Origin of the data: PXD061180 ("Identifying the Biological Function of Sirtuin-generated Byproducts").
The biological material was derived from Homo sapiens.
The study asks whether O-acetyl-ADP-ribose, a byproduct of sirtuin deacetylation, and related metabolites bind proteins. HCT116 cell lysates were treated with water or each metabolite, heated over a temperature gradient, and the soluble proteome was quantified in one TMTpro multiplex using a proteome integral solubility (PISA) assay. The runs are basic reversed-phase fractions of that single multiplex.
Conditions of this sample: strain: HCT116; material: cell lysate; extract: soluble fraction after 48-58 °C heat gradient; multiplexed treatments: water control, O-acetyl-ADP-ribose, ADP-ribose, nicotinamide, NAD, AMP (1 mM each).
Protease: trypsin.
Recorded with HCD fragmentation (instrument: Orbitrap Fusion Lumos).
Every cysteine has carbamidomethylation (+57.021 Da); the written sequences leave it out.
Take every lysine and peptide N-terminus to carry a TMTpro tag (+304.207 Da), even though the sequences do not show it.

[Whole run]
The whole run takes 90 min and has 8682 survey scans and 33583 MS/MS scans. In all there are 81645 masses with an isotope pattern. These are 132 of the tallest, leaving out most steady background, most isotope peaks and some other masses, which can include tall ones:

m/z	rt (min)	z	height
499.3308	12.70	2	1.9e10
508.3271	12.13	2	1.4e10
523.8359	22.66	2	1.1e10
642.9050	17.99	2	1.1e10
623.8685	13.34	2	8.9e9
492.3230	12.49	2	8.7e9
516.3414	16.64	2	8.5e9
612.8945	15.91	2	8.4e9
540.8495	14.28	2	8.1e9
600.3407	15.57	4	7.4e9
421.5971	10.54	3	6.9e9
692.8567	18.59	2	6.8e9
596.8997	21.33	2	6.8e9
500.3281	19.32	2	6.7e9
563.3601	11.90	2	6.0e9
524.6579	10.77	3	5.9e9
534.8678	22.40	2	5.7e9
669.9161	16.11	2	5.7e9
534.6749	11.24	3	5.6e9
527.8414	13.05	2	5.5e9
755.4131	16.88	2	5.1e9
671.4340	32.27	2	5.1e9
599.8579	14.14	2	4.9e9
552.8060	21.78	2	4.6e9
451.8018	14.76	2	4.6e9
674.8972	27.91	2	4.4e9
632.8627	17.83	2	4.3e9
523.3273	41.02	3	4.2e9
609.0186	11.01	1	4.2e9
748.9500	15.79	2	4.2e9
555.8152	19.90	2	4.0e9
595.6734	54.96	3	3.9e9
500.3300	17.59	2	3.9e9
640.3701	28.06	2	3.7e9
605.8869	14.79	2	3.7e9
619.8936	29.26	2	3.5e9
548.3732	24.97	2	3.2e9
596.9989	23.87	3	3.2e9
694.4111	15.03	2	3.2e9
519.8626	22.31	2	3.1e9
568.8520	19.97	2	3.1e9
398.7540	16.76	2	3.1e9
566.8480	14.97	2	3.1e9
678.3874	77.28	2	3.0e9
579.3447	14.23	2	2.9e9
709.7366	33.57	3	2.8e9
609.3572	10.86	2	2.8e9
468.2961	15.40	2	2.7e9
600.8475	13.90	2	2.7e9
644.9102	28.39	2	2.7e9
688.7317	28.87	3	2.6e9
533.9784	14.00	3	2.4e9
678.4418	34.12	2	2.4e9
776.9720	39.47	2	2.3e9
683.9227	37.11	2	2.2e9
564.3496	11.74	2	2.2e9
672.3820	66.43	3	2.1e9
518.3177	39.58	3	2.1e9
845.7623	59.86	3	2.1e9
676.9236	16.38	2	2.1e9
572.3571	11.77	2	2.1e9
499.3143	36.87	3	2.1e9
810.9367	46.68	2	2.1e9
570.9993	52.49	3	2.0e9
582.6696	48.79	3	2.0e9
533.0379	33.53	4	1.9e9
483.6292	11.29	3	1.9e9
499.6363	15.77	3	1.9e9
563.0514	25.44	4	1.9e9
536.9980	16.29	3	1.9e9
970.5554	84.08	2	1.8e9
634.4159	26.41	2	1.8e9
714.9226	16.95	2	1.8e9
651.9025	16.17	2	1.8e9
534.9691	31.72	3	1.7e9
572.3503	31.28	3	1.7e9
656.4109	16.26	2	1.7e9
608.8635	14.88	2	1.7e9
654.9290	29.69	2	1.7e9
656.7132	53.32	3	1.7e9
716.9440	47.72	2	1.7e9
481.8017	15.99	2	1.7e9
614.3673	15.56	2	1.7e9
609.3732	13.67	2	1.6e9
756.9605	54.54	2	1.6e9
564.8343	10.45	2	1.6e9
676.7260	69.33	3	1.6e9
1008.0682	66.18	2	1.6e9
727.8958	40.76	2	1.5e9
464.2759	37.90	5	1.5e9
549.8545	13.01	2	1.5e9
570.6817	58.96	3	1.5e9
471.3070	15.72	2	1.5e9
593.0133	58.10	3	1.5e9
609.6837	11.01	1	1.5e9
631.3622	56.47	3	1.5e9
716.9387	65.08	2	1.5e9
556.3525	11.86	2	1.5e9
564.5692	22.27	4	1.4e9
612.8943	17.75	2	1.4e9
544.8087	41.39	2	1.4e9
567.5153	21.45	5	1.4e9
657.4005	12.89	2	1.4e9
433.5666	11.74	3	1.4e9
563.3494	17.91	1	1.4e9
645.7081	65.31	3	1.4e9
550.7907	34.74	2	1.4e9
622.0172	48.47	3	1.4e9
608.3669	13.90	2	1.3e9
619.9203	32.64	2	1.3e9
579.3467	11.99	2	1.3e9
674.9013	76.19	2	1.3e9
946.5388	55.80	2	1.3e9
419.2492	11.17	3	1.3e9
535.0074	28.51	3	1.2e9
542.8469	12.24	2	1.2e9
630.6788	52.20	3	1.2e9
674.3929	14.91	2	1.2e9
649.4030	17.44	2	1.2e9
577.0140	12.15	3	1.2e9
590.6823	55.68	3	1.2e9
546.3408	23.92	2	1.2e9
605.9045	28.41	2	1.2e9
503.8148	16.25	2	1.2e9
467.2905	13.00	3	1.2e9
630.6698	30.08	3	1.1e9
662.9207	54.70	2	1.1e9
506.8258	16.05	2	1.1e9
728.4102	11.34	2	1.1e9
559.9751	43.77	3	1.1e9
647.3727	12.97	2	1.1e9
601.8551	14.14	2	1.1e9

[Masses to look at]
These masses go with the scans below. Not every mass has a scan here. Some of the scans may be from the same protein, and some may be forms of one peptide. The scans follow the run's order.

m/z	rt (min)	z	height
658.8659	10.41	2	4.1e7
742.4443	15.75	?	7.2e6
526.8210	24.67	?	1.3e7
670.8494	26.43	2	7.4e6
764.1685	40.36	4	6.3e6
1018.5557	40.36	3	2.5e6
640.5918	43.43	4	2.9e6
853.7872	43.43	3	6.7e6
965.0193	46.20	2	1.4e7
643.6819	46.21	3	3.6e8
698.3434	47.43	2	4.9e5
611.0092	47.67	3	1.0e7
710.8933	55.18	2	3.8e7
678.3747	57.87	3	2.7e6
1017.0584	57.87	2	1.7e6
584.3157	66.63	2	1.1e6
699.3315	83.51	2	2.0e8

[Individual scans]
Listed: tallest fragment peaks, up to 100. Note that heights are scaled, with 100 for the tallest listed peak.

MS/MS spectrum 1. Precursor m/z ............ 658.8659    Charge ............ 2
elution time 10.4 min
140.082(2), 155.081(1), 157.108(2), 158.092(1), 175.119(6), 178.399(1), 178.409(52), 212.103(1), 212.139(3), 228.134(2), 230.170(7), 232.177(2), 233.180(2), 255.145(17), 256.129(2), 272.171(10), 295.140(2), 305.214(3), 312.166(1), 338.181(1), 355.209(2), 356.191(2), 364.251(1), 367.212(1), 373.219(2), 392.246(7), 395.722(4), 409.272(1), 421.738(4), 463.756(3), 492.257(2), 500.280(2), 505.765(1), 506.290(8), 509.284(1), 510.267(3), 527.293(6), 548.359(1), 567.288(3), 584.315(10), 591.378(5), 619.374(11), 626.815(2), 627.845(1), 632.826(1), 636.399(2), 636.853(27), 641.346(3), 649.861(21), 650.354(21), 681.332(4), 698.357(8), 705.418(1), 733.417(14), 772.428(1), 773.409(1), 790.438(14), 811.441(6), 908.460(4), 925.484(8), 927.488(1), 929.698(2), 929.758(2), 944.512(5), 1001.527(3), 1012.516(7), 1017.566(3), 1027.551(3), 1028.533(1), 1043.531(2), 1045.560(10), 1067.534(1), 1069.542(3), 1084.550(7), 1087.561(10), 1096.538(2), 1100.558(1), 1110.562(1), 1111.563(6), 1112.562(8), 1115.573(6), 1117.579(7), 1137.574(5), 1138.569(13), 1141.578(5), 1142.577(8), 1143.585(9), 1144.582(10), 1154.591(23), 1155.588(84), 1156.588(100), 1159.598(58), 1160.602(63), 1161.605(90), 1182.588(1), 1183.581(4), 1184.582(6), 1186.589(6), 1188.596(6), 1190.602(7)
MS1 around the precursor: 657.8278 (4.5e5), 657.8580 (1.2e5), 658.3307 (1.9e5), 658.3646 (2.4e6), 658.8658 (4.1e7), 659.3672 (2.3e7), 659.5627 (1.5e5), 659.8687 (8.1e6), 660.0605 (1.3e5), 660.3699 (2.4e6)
Proposed peptide: SNINGPGTPR - confident, 99%
From: Serine/threonine-protein phosphatase 4 regulatory subunit 2 (PPP4R2, Q9NY27)
Peak labels:
157.108: y1-H2O+
158.092: y1-NH3+
175.119: y1+
212.103: int GPG
255.145: y2-NH3+
256.129: int PGT
272.171: y2+
305.214: intact tag
355.209: y3-H2O+
356.191: y3-NH3+
364.251: a1+
373.219: y3+
392.246: b1+
506.290: b2+
509.284: y5-H2O+
510.267: y5-NH3+
527.293: y5+
567.288: y6-NH3+
584.315: y6+
591.378: a3+
619.374: b3+
649.861: prec-H2O++
650.354: prec-NH3++
681.332: y7-NH3+
698.357: y7+
705.418: a4+
733.417: b4+
772.428: b5-H2O+
773.409: b5-NH3+
790.438: b5+
811.441: y8+
908.460: y9-NH3+
925.484: y9+
927.488: b7-NH3+
944.512: b7+
1017.566: a8+
1027.551: b8-H2O+
1028.533: b8-NH3+
1045.560: b8+

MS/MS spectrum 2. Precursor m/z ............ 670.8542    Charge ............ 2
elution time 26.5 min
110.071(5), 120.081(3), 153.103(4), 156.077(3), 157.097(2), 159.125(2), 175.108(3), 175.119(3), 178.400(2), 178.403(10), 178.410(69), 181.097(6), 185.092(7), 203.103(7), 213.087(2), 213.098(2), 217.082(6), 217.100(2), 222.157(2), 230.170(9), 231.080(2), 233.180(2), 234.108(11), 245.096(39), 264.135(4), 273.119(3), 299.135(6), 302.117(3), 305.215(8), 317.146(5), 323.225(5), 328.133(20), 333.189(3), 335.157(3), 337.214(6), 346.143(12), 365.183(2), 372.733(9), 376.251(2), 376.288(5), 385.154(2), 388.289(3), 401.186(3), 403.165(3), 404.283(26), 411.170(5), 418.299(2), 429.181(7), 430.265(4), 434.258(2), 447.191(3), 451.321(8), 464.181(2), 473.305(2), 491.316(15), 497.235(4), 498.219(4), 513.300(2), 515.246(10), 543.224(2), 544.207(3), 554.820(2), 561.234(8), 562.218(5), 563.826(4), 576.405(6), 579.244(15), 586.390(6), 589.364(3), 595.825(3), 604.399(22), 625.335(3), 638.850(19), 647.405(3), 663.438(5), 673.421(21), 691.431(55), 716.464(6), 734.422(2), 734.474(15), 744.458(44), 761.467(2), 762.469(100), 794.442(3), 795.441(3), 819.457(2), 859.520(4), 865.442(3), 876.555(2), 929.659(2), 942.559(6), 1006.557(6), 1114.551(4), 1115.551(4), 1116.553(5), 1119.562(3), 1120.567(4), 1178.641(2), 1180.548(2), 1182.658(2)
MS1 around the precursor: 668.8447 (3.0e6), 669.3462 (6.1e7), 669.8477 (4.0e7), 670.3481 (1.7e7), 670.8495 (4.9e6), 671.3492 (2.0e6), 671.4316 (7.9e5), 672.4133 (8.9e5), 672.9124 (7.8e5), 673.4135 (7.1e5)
Proposed peptide: VSLSAPM[+15.9949]TTN - confident, 99%
From: Serine/threonine-protein phosphatase 4 regulatory subunit 2 (PPP4R2, Q9NY27)
Peak labels:
175.108: int TT-CO
185.092: int TT-H2O
203.103: int TT
217.082: y2-NH3+
217.100: int PM[+15.9949]-CO
234.108: y2+
245.096: int PM[+15.9949]
305.215: intact tag
317.146: y3-H2O+
328.133: int PM[+15.9949]T-H2O
335.157: y3+
346.143: int PM[+15.9949]T
376.288: a1+
403.165: int SAPM[+15.9949]
404.283: b1+
447.191: int PM[+15.9949]TT
464.181: y4-H2O+
473.305: b2-H2O+
491.316: b2+
515.246: y5-CH4SO+
561.234: y5-H2O+
562.218: y5-NH3+
576.405: a3+
579.244: y5+
586.390: b3-H2O+
604.399: b3+
663.438: a4+
673.421: b4-H2O+
691.431: b4+
734.474: a5+
744.458: b5-H2O+
762.469: b5+
859.520: b6+
942.559: b7-CH4SO+
1006.557: b7+

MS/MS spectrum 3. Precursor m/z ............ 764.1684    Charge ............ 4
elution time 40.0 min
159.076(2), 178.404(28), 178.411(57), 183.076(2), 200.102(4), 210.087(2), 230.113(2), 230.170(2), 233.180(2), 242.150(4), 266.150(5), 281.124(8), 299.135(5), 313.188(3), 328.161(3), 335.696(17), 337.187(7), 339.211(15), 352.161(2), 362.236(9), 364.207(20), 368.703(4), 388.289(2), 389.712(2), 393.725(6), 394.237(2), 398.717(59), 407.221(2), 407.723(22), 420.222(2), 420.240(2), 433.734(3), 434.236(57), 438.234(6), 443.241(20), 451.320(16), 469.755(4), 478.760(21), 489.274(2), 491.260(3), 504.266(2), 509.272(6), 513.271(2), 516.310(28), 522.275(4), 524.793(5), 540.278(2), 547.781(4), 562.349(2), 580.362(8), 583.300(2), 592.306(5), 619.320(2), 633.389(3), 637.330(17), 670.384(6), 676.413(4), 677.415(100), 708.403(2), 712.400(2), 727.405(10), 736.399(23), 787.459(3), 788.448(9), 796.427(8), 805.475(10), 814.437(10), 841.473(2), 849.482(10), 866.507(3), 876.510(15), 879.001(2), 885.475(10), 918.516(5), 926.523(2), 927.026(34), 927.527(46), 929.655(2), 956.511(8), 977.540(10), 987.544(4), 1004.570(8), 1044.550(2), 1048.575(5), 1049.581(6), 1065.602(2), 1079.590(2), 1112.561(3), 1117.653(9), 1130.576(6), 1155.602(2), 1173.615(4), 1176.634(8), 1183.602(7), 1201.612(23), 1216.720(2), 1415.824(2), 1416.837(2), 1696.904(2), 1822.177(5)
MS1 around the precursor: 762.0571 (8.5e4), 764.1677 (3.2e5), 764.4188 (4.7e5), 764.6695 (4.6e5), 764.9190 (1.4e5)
Proposed peptide: GPGPGGSAASSAPPAATAQVLQAQPEK - confident, 99%
From: RING finger protein unkempt homolog (UNK, Q9C0B0)
Peak labels:
230.113: int SAA
266.150: int APP
299.135: int PGGS
313.188: int LQA
328.161: int QAQ
337.187: int APPA
339.211: y3++
362.236: b1+
394.237: y4-H2O++
438.234: int PPAAT
451.320: y1+
509.272: int PPAATA
516.310: b3+
540.278: int PAATAQ
562.349: y2-H2O+
580.362: y2+
670.384: b5+
677.415: y3+
727.405: b6+
787.459: y4-H2O+
788.448: y4-NH3+
796.427: b7-H2O+
805.475: y4+
814.437: b7+
876.510: y5+
885.475: b8+
918.516: y15-NH3++
927.026: y15++
927.527: y15++ M+1
956.511: b9+
987.544: y6-NH3+
1004.570: y6+
1049.581: y18++
1112.561: b11-H2O+
1117.653: y7+
1130.576: b11+
1173.615: a12+
1183.602: b12-H2O+
1201.612: b12+
1216.720: y8+
1415.824: y10+
1416.837: y10+ M+1

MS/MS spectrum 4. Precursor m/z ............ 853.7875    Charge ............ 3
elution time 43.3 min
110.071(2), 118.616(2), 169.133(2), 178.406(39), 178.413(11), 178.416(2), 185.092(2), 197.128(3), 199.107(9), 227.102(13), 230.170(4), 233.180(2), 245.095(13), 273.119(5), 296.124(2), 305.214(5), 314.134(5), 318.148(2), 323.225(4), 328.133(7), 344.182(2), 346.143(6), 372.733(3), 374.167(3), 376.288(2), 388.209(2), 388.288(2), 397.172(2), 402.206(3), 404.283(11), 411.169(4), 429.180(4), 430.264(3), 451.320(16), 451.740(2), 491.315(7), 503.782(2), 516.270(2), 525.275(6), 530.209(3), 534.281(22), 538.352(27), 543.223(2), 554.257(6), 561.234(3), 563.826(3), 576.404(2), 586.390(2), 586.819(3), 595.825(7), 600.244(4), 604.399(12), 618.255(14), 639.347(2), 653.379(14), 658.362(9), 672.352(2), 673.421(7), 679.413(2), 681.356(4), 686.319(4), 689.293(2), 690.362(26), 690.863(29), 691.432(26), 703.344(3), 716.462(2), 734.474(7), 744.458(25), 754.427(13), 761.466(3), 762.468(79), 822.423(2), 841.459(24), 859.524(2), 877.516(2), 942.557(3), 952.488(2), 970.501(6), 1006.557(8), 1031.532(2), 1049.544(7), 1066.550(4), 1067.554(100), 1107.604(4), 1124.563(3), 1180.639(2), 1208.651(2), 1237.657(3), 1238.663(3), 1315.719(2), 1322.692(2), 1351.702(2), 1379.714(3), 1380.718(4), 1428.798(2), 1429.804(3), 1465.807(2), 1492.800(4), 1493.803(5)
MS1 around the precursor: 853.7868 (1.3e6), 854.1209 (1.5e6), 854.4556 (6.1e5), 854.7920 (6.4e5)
Against scan 2, the neutral mass is about 1218.65 Da heavier. Shared peaks include scan 2's b1+, b2+, b3+, b4+, b5+, b6+ and b7+.
Proposed peptide: VSLSAPM[+15.9949]TTNGLPESTDSK - confident, 99%
From: Serine/threonine-protein phosphatase 4 regulatory subunit 2 (PPP4R2, Q9NY27)
Peak labels:
199.107: int PE-CO
227.102: int PE
245.095: int PM[+15.9949]
273.119: int TNG
296.124: int PES-H2O
305.214: intact tag
314.134: int PES
328.133: int PM[+15.9949]T-H2O
346.143: int PM[+15.9949]T
374.167: int TTNG
376.288: a1+
404.283: b1+
451.320: y1+
491.315: b2+
525.275: y7-H2O++
530.209: int PESTD
534.281: y7++
538.352: y2+
561.234: int PM[+15.9949]TTN
576.404: a3+
586.390: b3-H2O+
604.399: b3+
618.255: int PM[+15.9949]TTNG
653.379: y3+
673.421: b4-H2O+
691.432: b4+
734.474: a5+
744.458: b5-H2O+
754.427: y4+
762.468: b5+
841.459: y5+
859.524: b6+
942.557: b7-CH4SO+
952.488: y6-H2O+
970.501: y6+
1006.557: b7+
1049.544: y7-H2O+
1067.554: y7+
1107.604: b8+
1180.639: y8+
1208.651: b9+
1237.657: y9+
1238.663: y9+ M+1
1315.719: b11-CH4SO+
1322.692: b10+
1351.702: y10+
1379.714: b11+
1380.718: b11+ M+1
1428.798: b12-CH4SO+
1429.804: b12-CH4SO+ M+1
1492.800: b12+
1493.803: b12+ M+1

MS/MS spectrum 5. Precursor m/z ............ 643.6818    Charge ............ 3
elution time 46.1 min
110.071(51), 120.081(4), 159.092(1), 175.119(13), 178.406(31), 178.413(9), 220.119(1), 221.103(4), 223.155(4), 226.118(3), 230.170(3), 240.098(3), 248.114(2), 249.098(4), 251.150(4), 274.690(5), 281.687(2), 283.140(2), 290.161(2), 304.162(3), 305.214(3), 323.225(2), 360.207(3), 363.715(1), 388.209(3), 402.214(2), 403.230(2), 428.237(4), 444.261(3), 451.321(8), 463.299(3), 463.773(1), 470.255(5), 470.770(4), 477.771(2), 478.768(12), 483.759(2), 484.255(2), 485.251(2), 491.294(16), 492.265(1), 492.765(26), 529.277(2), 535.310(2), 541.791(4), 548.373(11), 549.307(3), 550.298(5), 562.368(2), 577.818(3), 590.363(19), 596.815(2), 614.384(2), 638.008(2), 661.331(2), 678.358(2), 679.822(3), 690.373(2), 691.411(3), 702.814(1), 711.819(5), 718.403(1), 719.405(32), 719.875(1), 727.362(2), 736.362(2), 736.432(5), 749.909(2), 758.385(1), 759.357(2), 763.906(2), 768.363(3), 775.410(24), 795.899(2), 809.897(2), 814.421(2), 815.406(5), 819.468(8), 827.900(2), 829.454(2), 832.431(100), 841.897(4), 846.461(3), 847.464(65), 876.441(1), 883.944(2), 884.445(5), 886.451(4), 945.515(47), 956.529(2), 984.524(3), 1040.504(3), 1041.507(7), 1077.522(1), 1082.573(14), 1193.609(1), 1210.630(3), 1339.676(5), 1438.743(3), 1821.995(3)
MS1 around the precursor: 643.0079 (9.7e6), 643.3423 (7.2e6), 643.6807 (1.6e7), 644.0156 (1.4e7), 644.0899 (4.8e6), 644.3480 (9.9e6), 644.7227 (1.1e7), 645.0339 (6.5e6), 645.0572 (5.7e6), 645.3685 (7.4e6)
Proposed peptide: WVEQHLGPQFVER - confident, 99%
From: 5'(3')-deoxyribonucleotidase, cytosolic type (NT5C, Q8TCD5)
Peak labels:
110.071: imm H
120.081: imm F
159.092: imm W
175.119: y1+
223.155: int HL-CO
226.118: int PQ
251.150: int HL
283.140: int GPQ
304.162: y2+
305.214: intact tag
388.209: y6++
403.230: y3+
463.299: a1+
483.759: b5-H2O++
484.255: b5-NH3++
491.294: b1+
492.765: b5++
541.791: y9++
549.307: b6++
550.298: y4+
562.368: a2+
577.818: b7++
590.363: b2+
596.815: y10-H2O++
638.008: prec-NH3+++
661.331: y5-NH3+
678.358: y5+
690.373: b9++
691.411: a3+
719.405: b3+
719.875: y12++
758.385: y6-NH3+
763.906: b10++
775.410: y6+
814.421: y7-H2O+
815.406: y7-NH3+
819.468: a4+
829.454: b4-H2O+
832.431: y7+
847.464: b4+
945.515: y8+
956.529: a5+
984.524: b5+
1082.573: y9+
1193.609: y10-NH3+
1210.630: y10+
1339.676: y11+
1438.743: y12+

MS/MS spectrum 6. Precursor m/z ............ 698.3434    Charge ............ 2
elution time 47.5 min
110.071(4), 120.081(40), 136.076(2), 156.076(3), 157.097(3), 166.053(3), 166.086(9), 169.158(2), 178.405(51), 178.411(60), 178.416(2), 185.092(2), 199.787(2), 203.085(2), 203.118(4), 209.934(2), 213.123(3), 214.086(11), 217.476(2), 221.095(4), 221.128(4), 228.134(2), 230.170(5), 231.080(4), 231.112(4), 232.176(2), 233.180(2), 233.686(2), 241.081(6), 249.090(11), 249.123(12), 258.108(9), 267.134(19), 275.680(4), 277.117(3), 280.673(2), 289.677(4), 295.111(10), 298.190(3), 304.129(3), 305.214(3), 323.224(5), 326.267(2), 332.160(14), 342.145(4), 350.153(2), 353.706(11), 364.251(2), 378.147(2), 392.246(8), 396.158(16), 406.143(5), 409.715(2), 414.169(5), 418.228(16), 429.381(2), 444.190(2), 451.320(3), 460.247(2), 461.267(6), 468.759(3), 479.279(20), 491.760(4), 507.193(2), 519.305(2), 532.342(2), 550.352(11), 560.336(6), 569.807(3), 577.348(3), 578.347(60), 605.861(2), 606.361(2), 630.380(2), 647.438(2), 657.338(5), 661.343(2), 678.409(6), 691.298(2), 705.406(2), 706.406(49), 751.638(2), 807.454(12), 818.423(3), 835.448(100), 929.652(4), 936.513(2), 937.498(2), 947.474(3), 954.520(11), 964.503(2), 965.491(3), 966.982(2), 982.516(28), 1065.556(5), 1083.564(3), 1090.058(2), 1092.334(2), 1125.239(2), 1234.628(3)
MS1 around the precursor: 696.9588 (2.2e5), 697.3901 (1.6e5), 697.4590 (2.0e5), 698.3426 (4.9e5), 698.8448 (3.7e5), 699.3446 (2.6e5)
Proposed peptide: SSVQEFM[+15.9949]TF - confident, 99%
From: Synaptobrevin homolog YKT6 (YKT6, O15498)
Peak labels:
120.081: imm F
166.086: y1+
221.095: int M[+15.9949]T-CO
228.134: int VQ
231.080: int M[+15.9949]T-H2O
249.090: int M[+15.9949]T
249.123: y2-H2O+
258.108: int QE
267.134: y2+
277.117: int EF
295.111: int FM[+15.9949]
305.214: intact tag
364.251: a1+
392.246: b1+
396.158: y3-H2O+
414.169: y3+
461.267: b2-H2O+
479.279: b2+
550.352: a3+
560.336: b3-H2O+
578.347: b3+
678.409: a4+
706.406: b4+
807.454: a5+
818.423: b5-NH3+
835.448: b5+
954.520: a6+
964.503: b6-H2O+
965.491: b6-NH3+
982.516: b6+
1065.556: b7-CH4SO+

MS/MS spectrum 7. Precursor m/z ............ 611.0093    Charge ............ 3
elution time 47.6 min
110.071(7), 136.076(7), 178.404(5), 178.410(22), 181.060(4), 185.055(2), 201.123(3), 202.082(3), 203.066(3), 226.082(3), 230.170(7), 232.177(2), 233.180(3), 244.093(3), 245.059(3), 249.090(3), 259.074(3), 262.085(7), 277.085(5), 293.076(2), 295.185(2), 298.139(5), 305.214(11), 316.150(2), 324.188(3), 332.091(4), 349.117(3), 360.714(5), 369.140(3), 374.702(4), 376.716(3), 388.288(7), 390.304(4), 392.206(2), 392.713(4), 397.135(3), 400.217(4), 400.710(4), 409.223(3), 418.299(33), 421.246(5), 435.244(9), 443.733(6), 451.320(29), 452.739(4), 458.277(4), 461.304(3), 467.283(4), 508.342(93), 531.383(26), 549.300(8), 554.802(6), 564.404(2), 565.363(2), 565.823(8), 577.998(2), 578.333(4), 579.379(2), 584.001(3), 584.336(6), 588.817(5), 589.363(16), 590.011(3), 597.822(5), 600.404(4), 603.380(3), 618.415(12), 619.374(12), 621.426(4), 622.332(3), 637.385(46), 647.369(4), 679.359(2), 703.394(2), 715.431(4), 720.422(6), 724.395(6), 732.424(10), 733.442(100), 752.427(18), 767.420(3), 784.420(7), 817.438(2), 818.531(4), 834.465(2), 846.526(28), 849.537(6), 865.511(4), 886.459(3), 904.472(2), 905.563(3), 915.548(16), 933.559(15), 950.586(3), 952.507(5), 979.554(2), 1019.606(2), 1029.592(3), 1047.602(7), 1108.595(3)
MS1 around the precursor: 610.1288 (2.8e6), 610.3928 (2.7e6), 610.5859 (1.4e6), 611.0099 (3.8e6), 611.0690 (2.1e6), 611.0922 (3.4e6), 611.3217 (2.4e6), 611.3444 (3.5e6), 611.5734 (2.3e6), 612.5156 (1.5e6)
Proposed peptide: LISDLSNM[+15.9949]EGK - confident, 99%
From: Nardilysin (NRDC, O43847)
Peak labels:
185.055: int SD-H2O
201.123: int IS
202.082: int SN
203.066: int SD
249.090: int M[+15.9949]E-CO
259.074: int M[+15.9949]E-H2O
262.085: int NM[+15.9949]
277.085: int M[+15.9949]E
298.139: int ISD-H2O
305.214: intact tag
316.150: int ISD
349.117: int SNM[+15.9949]
360.714: y4-CH4SO++
390.304: a1+
392.713: y4++
418.299: b1+
451.320: y1+
508.342: y2+
531.383: b2+
600.404: b3-H2O+
618.415: b3+
619.374: y3-H2O+
637.385: y3+
715.431: b4-H2O+
720.422: y4-CH4SO+
733.442: b4+
784.420: y4+
818.531: a5+
834.465: y5-CH4SO+
846.526: b5+
905.563: a6+
915.548: b6-H2O+
933.559: b6+
1019.606: a7+
1029.592: b7-H2O+
1047.602: b7+

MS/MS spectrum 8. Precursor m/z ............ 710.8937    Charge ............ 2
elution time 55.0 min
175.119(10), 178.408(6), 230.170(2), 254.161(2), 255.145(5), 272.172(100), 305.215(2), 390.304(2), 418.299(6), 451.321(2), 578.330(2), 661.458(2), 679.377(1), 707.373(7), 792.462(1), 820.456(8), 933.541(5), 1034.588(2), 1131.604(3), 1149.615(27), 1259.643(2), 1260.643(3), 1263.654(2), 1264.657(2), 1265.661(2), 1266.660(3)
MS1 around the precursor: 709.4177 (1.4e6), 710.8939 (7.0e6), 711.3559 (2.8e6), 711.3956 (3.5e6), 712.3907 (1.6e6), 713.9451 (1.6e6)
Proposed peptide: LCELLTDPR - confident, 99%
From: Serine/threonine-protein phosphatase 4 regulatory subunit 2 (PPP4R2, Q9NY27)
Peak labels:
175.119: y1+
254.161: y2-H2O+
255.145: y2-NH3+
272.172: y2+
305.215: intact tag
390.304: a1+
418.299: b1+
578.330: b2+
679.377: a3+
707.373: b3+
792.462: a4+
820.456: b4+
933.541: b5+
1034.588: b6+
1131.604: b7-H2O+
1149.615: b7+

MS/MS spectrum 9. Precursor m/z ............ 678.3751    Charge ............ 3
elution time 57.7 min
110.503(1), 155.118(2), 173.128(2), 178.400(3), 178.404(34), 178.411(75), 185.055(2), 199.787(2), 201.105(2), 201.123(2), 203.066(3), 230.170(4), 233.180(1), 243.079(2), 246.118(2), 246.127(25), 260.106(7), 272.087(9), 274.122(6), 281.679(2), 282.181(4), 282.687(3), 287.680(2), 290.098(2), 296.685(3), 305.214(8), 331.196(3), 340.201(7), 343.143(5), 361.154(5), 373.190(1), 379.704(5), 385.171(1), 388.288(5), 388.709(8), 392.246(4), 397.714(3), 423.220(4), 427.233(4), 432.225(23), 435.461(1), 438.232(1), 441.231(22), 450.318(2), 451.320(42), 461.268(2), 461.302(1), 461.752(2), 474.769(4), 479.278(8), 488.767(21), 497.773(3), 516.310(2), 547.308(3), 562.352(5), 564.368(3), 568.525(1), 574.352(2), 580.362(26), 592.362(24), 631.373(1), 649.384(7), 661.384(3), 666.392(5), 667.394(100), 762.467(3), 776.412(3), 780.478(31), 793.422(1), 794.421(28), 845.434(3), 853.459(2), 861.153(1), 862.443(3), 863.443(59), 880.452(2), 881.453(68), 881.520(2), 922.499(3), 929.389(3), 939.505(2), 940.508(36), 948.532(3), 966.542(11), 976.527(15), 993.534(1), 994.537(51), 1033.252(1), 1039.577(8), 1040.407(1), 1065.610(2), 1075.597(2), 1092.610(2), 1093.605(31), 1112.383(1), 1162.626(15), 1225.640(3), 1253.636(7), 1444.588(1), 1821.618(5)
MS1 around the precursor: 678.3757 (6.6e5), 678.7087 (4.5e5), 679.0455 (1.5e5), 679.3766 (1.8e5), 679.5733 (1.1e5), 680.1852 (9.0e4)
Proposed peptide: SSLSDSLVCISEK - confident, 99%
From: Very large A-kinase anchor protein (CRYBG3, Q68DQ2)
Peak labels:
173.128: int SL-CO
185.055: int SD-H2O
201.123: int SL
203.066: int SD
246.127: int CI-CO
260.106: int VC
272.087: int SDS-H2O
274.122: int CI
281.679: y2-H2O++
290.098: int SDS
305.214: intact tag
343.143: int CIS-H2O
361.154: int CIS
373.190: int LVC
392.246: b1+
451.320: y1+
461.268: b2-H2O+
461.752: y5-H2O++
479.278: b2+
562.352: y2-H2O+
564.368: a3+
574.352: b3-H2O+
580.362: y2+
592.362: b3+
649.384: y3-H2O+
661.384: b4-H2O+
667.394: y3+
762.467: y4-H2O+
776.412: b5-H2O+
780.478: y4+
794.421: b5+
853.459: a6+
863.443: b6-H2O+
881.453: b6+
922.499: y5-H2O+
940.508: y5+
966.542: a7+
976.527: b7-H2O+
994.537: b7+
1039.577: y6+
1065.610: a8+
1075.597: b8-H2O+
1093.605: b8+
1225.640: a9+
1253.636: b9+

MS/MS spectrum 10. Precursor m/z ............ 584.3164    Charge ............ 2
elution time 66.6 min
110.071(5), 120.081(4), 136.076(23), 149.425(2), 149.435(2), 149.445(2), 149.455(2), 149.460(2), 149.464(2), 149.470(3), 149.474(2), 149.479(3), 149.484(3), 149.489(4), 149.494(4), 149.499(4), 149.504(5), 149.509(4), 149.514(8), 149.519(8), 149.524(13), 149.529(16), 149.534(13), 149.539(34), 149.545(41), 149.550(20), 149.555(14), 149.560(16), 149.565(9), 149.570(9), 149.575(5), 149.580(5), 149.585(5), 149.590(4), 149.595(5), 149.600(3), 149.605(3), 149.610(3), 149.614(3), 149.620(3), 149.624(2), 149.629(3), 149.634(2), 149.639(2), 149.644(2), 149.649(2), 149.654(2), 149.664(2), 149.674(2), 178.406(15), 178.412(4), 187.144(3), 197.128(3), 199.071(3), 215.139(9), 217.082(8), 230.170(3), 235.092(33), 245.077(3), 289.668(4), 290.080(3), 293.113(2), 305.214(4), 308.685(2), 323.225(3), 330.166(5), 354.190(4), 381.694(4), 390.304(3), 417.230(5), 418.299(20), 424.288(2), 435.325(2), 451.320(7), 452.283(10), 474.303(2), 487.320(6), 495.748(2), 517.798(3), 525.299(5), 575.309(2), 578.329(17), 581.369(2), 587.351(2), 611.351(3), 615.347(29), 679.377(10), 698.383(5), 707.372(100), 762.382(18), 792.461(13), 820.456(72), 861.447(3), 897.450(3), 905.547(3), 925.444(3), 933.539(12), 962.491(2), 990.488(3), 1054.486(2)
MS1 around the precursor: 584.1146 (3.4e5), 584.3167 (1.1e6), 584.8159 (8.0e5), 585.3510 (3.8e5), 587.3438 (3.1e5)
Against scan 8, the neutral mass is about 253.15 Da lighter. Shared peaks include that scan's b1+, b2+, b3+, b4+ and b5+.
Proposed peptide: LCELLTD - fairly confident, 90%
From: Serine/threonine-protein phosphatase 4 regulatory subunit 2 (PPP4R2, Q9NY27) (or a close relative)
Peak labels:
217.082: y2-H2O+
235.092: y2+
305.214: intact tag
330.166: y3-H2O+
390.304: a1+
418.299: b1+
575.309: prec-H2O++
578.329: b2+
679.377: a3+
707.372: b3+
792.461: a4+
820.456: b4+
905.547: a5+
933.539: b5+

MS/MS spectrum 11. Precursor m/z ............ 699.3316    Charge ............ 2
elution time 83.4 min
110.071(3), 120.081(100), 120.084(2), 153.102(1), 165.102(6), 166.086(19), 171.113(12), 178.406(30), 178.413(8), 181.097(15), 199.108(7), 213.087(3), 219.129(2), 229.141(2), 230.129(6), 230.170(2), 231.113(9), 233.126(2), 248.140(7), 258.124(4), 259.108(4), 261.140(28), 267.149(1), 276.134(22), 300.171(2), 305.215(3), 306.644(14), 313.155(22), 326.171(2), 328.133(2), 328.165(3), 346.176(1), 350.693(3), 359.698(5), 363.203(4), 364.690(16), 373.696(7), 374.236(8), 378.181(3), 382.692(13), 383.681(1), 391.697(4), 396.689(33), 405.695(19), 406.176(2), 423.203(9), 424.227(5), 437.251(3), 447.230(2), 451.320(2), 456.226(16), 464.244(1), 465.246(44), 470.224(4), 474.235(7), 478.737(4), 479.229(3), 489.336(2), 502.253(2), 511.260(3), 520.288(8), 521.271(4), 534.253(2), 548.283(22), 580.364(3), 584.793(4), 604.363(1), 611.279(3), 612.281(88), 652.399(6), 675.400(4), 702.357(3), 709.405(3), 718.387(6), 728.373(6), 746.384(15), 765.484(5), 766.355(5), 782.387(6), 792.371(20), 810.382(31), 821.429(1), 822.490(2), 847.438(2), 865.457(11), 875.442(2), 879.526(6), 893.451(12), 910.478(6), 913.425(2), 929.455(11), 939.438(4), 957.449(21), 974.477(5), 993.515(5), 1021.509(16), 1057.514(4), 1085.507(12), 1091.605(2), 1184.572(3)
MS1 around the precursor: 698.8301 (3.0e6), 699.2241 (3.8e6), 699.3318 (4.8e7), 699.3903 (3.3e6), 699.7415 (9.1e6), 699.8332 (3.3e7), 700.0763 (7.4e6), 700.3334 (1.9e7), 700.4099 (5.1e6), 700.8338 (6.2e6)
Proposed peptide: CM[+15.9949]PTFQFF - confident, 99%
From: Thioredoxin (TXN, P10599)
Peak labels:
120.081: imm F
166.086: y1+
305.215: intact tag
313.155: y2+
328.165: int PTF-H2O
346.176: int PTF
423.203: y3-H2O+
437.251: a1+
465.246: b1+
474.235: int PTFQ
548.283: b2-CH4SO+
612.281: b2+
746.384: b4-CH4SO+
782.387: a4+
792.371: b4-H2O+
810.382: b4+
893.451: b5-CH4SO+
929.455: a5+
939.438: b5-H2O+
957.449: b5+
1021.509: b6-CH4SO+
1057.514: a6+
1085.507: b6+

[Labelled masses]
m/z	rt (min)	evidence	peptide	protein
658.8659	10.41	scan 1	SNINGPGTPR	PPP4R2
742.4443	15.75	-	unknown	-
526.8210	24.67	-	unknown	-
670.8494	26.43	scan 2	VSLSAPM[+15.9949]TTN	PPP4R2
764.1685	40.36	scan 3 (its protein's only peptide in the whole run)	GPGPGGSAASSAPPAATAQVLQAQPEK	UNK (rests on one peptide)
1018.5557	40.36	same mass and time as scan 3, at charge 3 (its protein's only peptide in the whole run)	GPGPGGSAASSAPPAATAQVLQAQPEK	UNK (rests on one peptide)
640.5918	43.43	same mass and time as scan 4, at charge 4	VSLSAPM[+15.9949]TTNGLPESTDSK	PPP4R2
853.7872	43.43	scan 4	VSLSAPM[+15.9949]TTNGLPESTDSK	PPP4R2
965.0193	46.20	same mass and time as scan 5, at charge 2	WVEQHLGPQFVER	NT5C
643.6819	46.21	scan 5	WVEQHLGPQFVER	NT5C
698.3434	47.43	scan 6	SSVQEFM[+15.9949]TF	YKT6
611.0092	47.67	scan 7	LISDLSNM[+15.9949]EGK	NRDC
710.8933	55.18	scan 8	LCELLTDPR	PPP4R2
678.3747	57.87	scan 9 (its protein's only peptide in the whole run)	SSLSDSLVCISEK	CRYBG3 (rests on one peptide)
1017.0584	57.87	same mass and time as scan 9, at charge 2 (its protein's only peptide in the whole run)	SSLSDSLVCISEK	CRYBG3 (rests on one peptide)
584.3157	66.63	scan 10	LCELLTD	PPP4R2 (or a close relative)
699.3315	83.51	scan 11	CM[+15.9949]PTFQFF	TXN

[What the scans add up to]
- Scans 1, 2, 4, 8 and 10: 5 peptides of Serine/threonine-protein phosphatase 4 regulatory subunit 2 (PPP4R2, Q9NY27). These scans cover residues 104-112, 166-175 and 182-200 of its 417 residues. 1 of the peptides could also come from a close relative.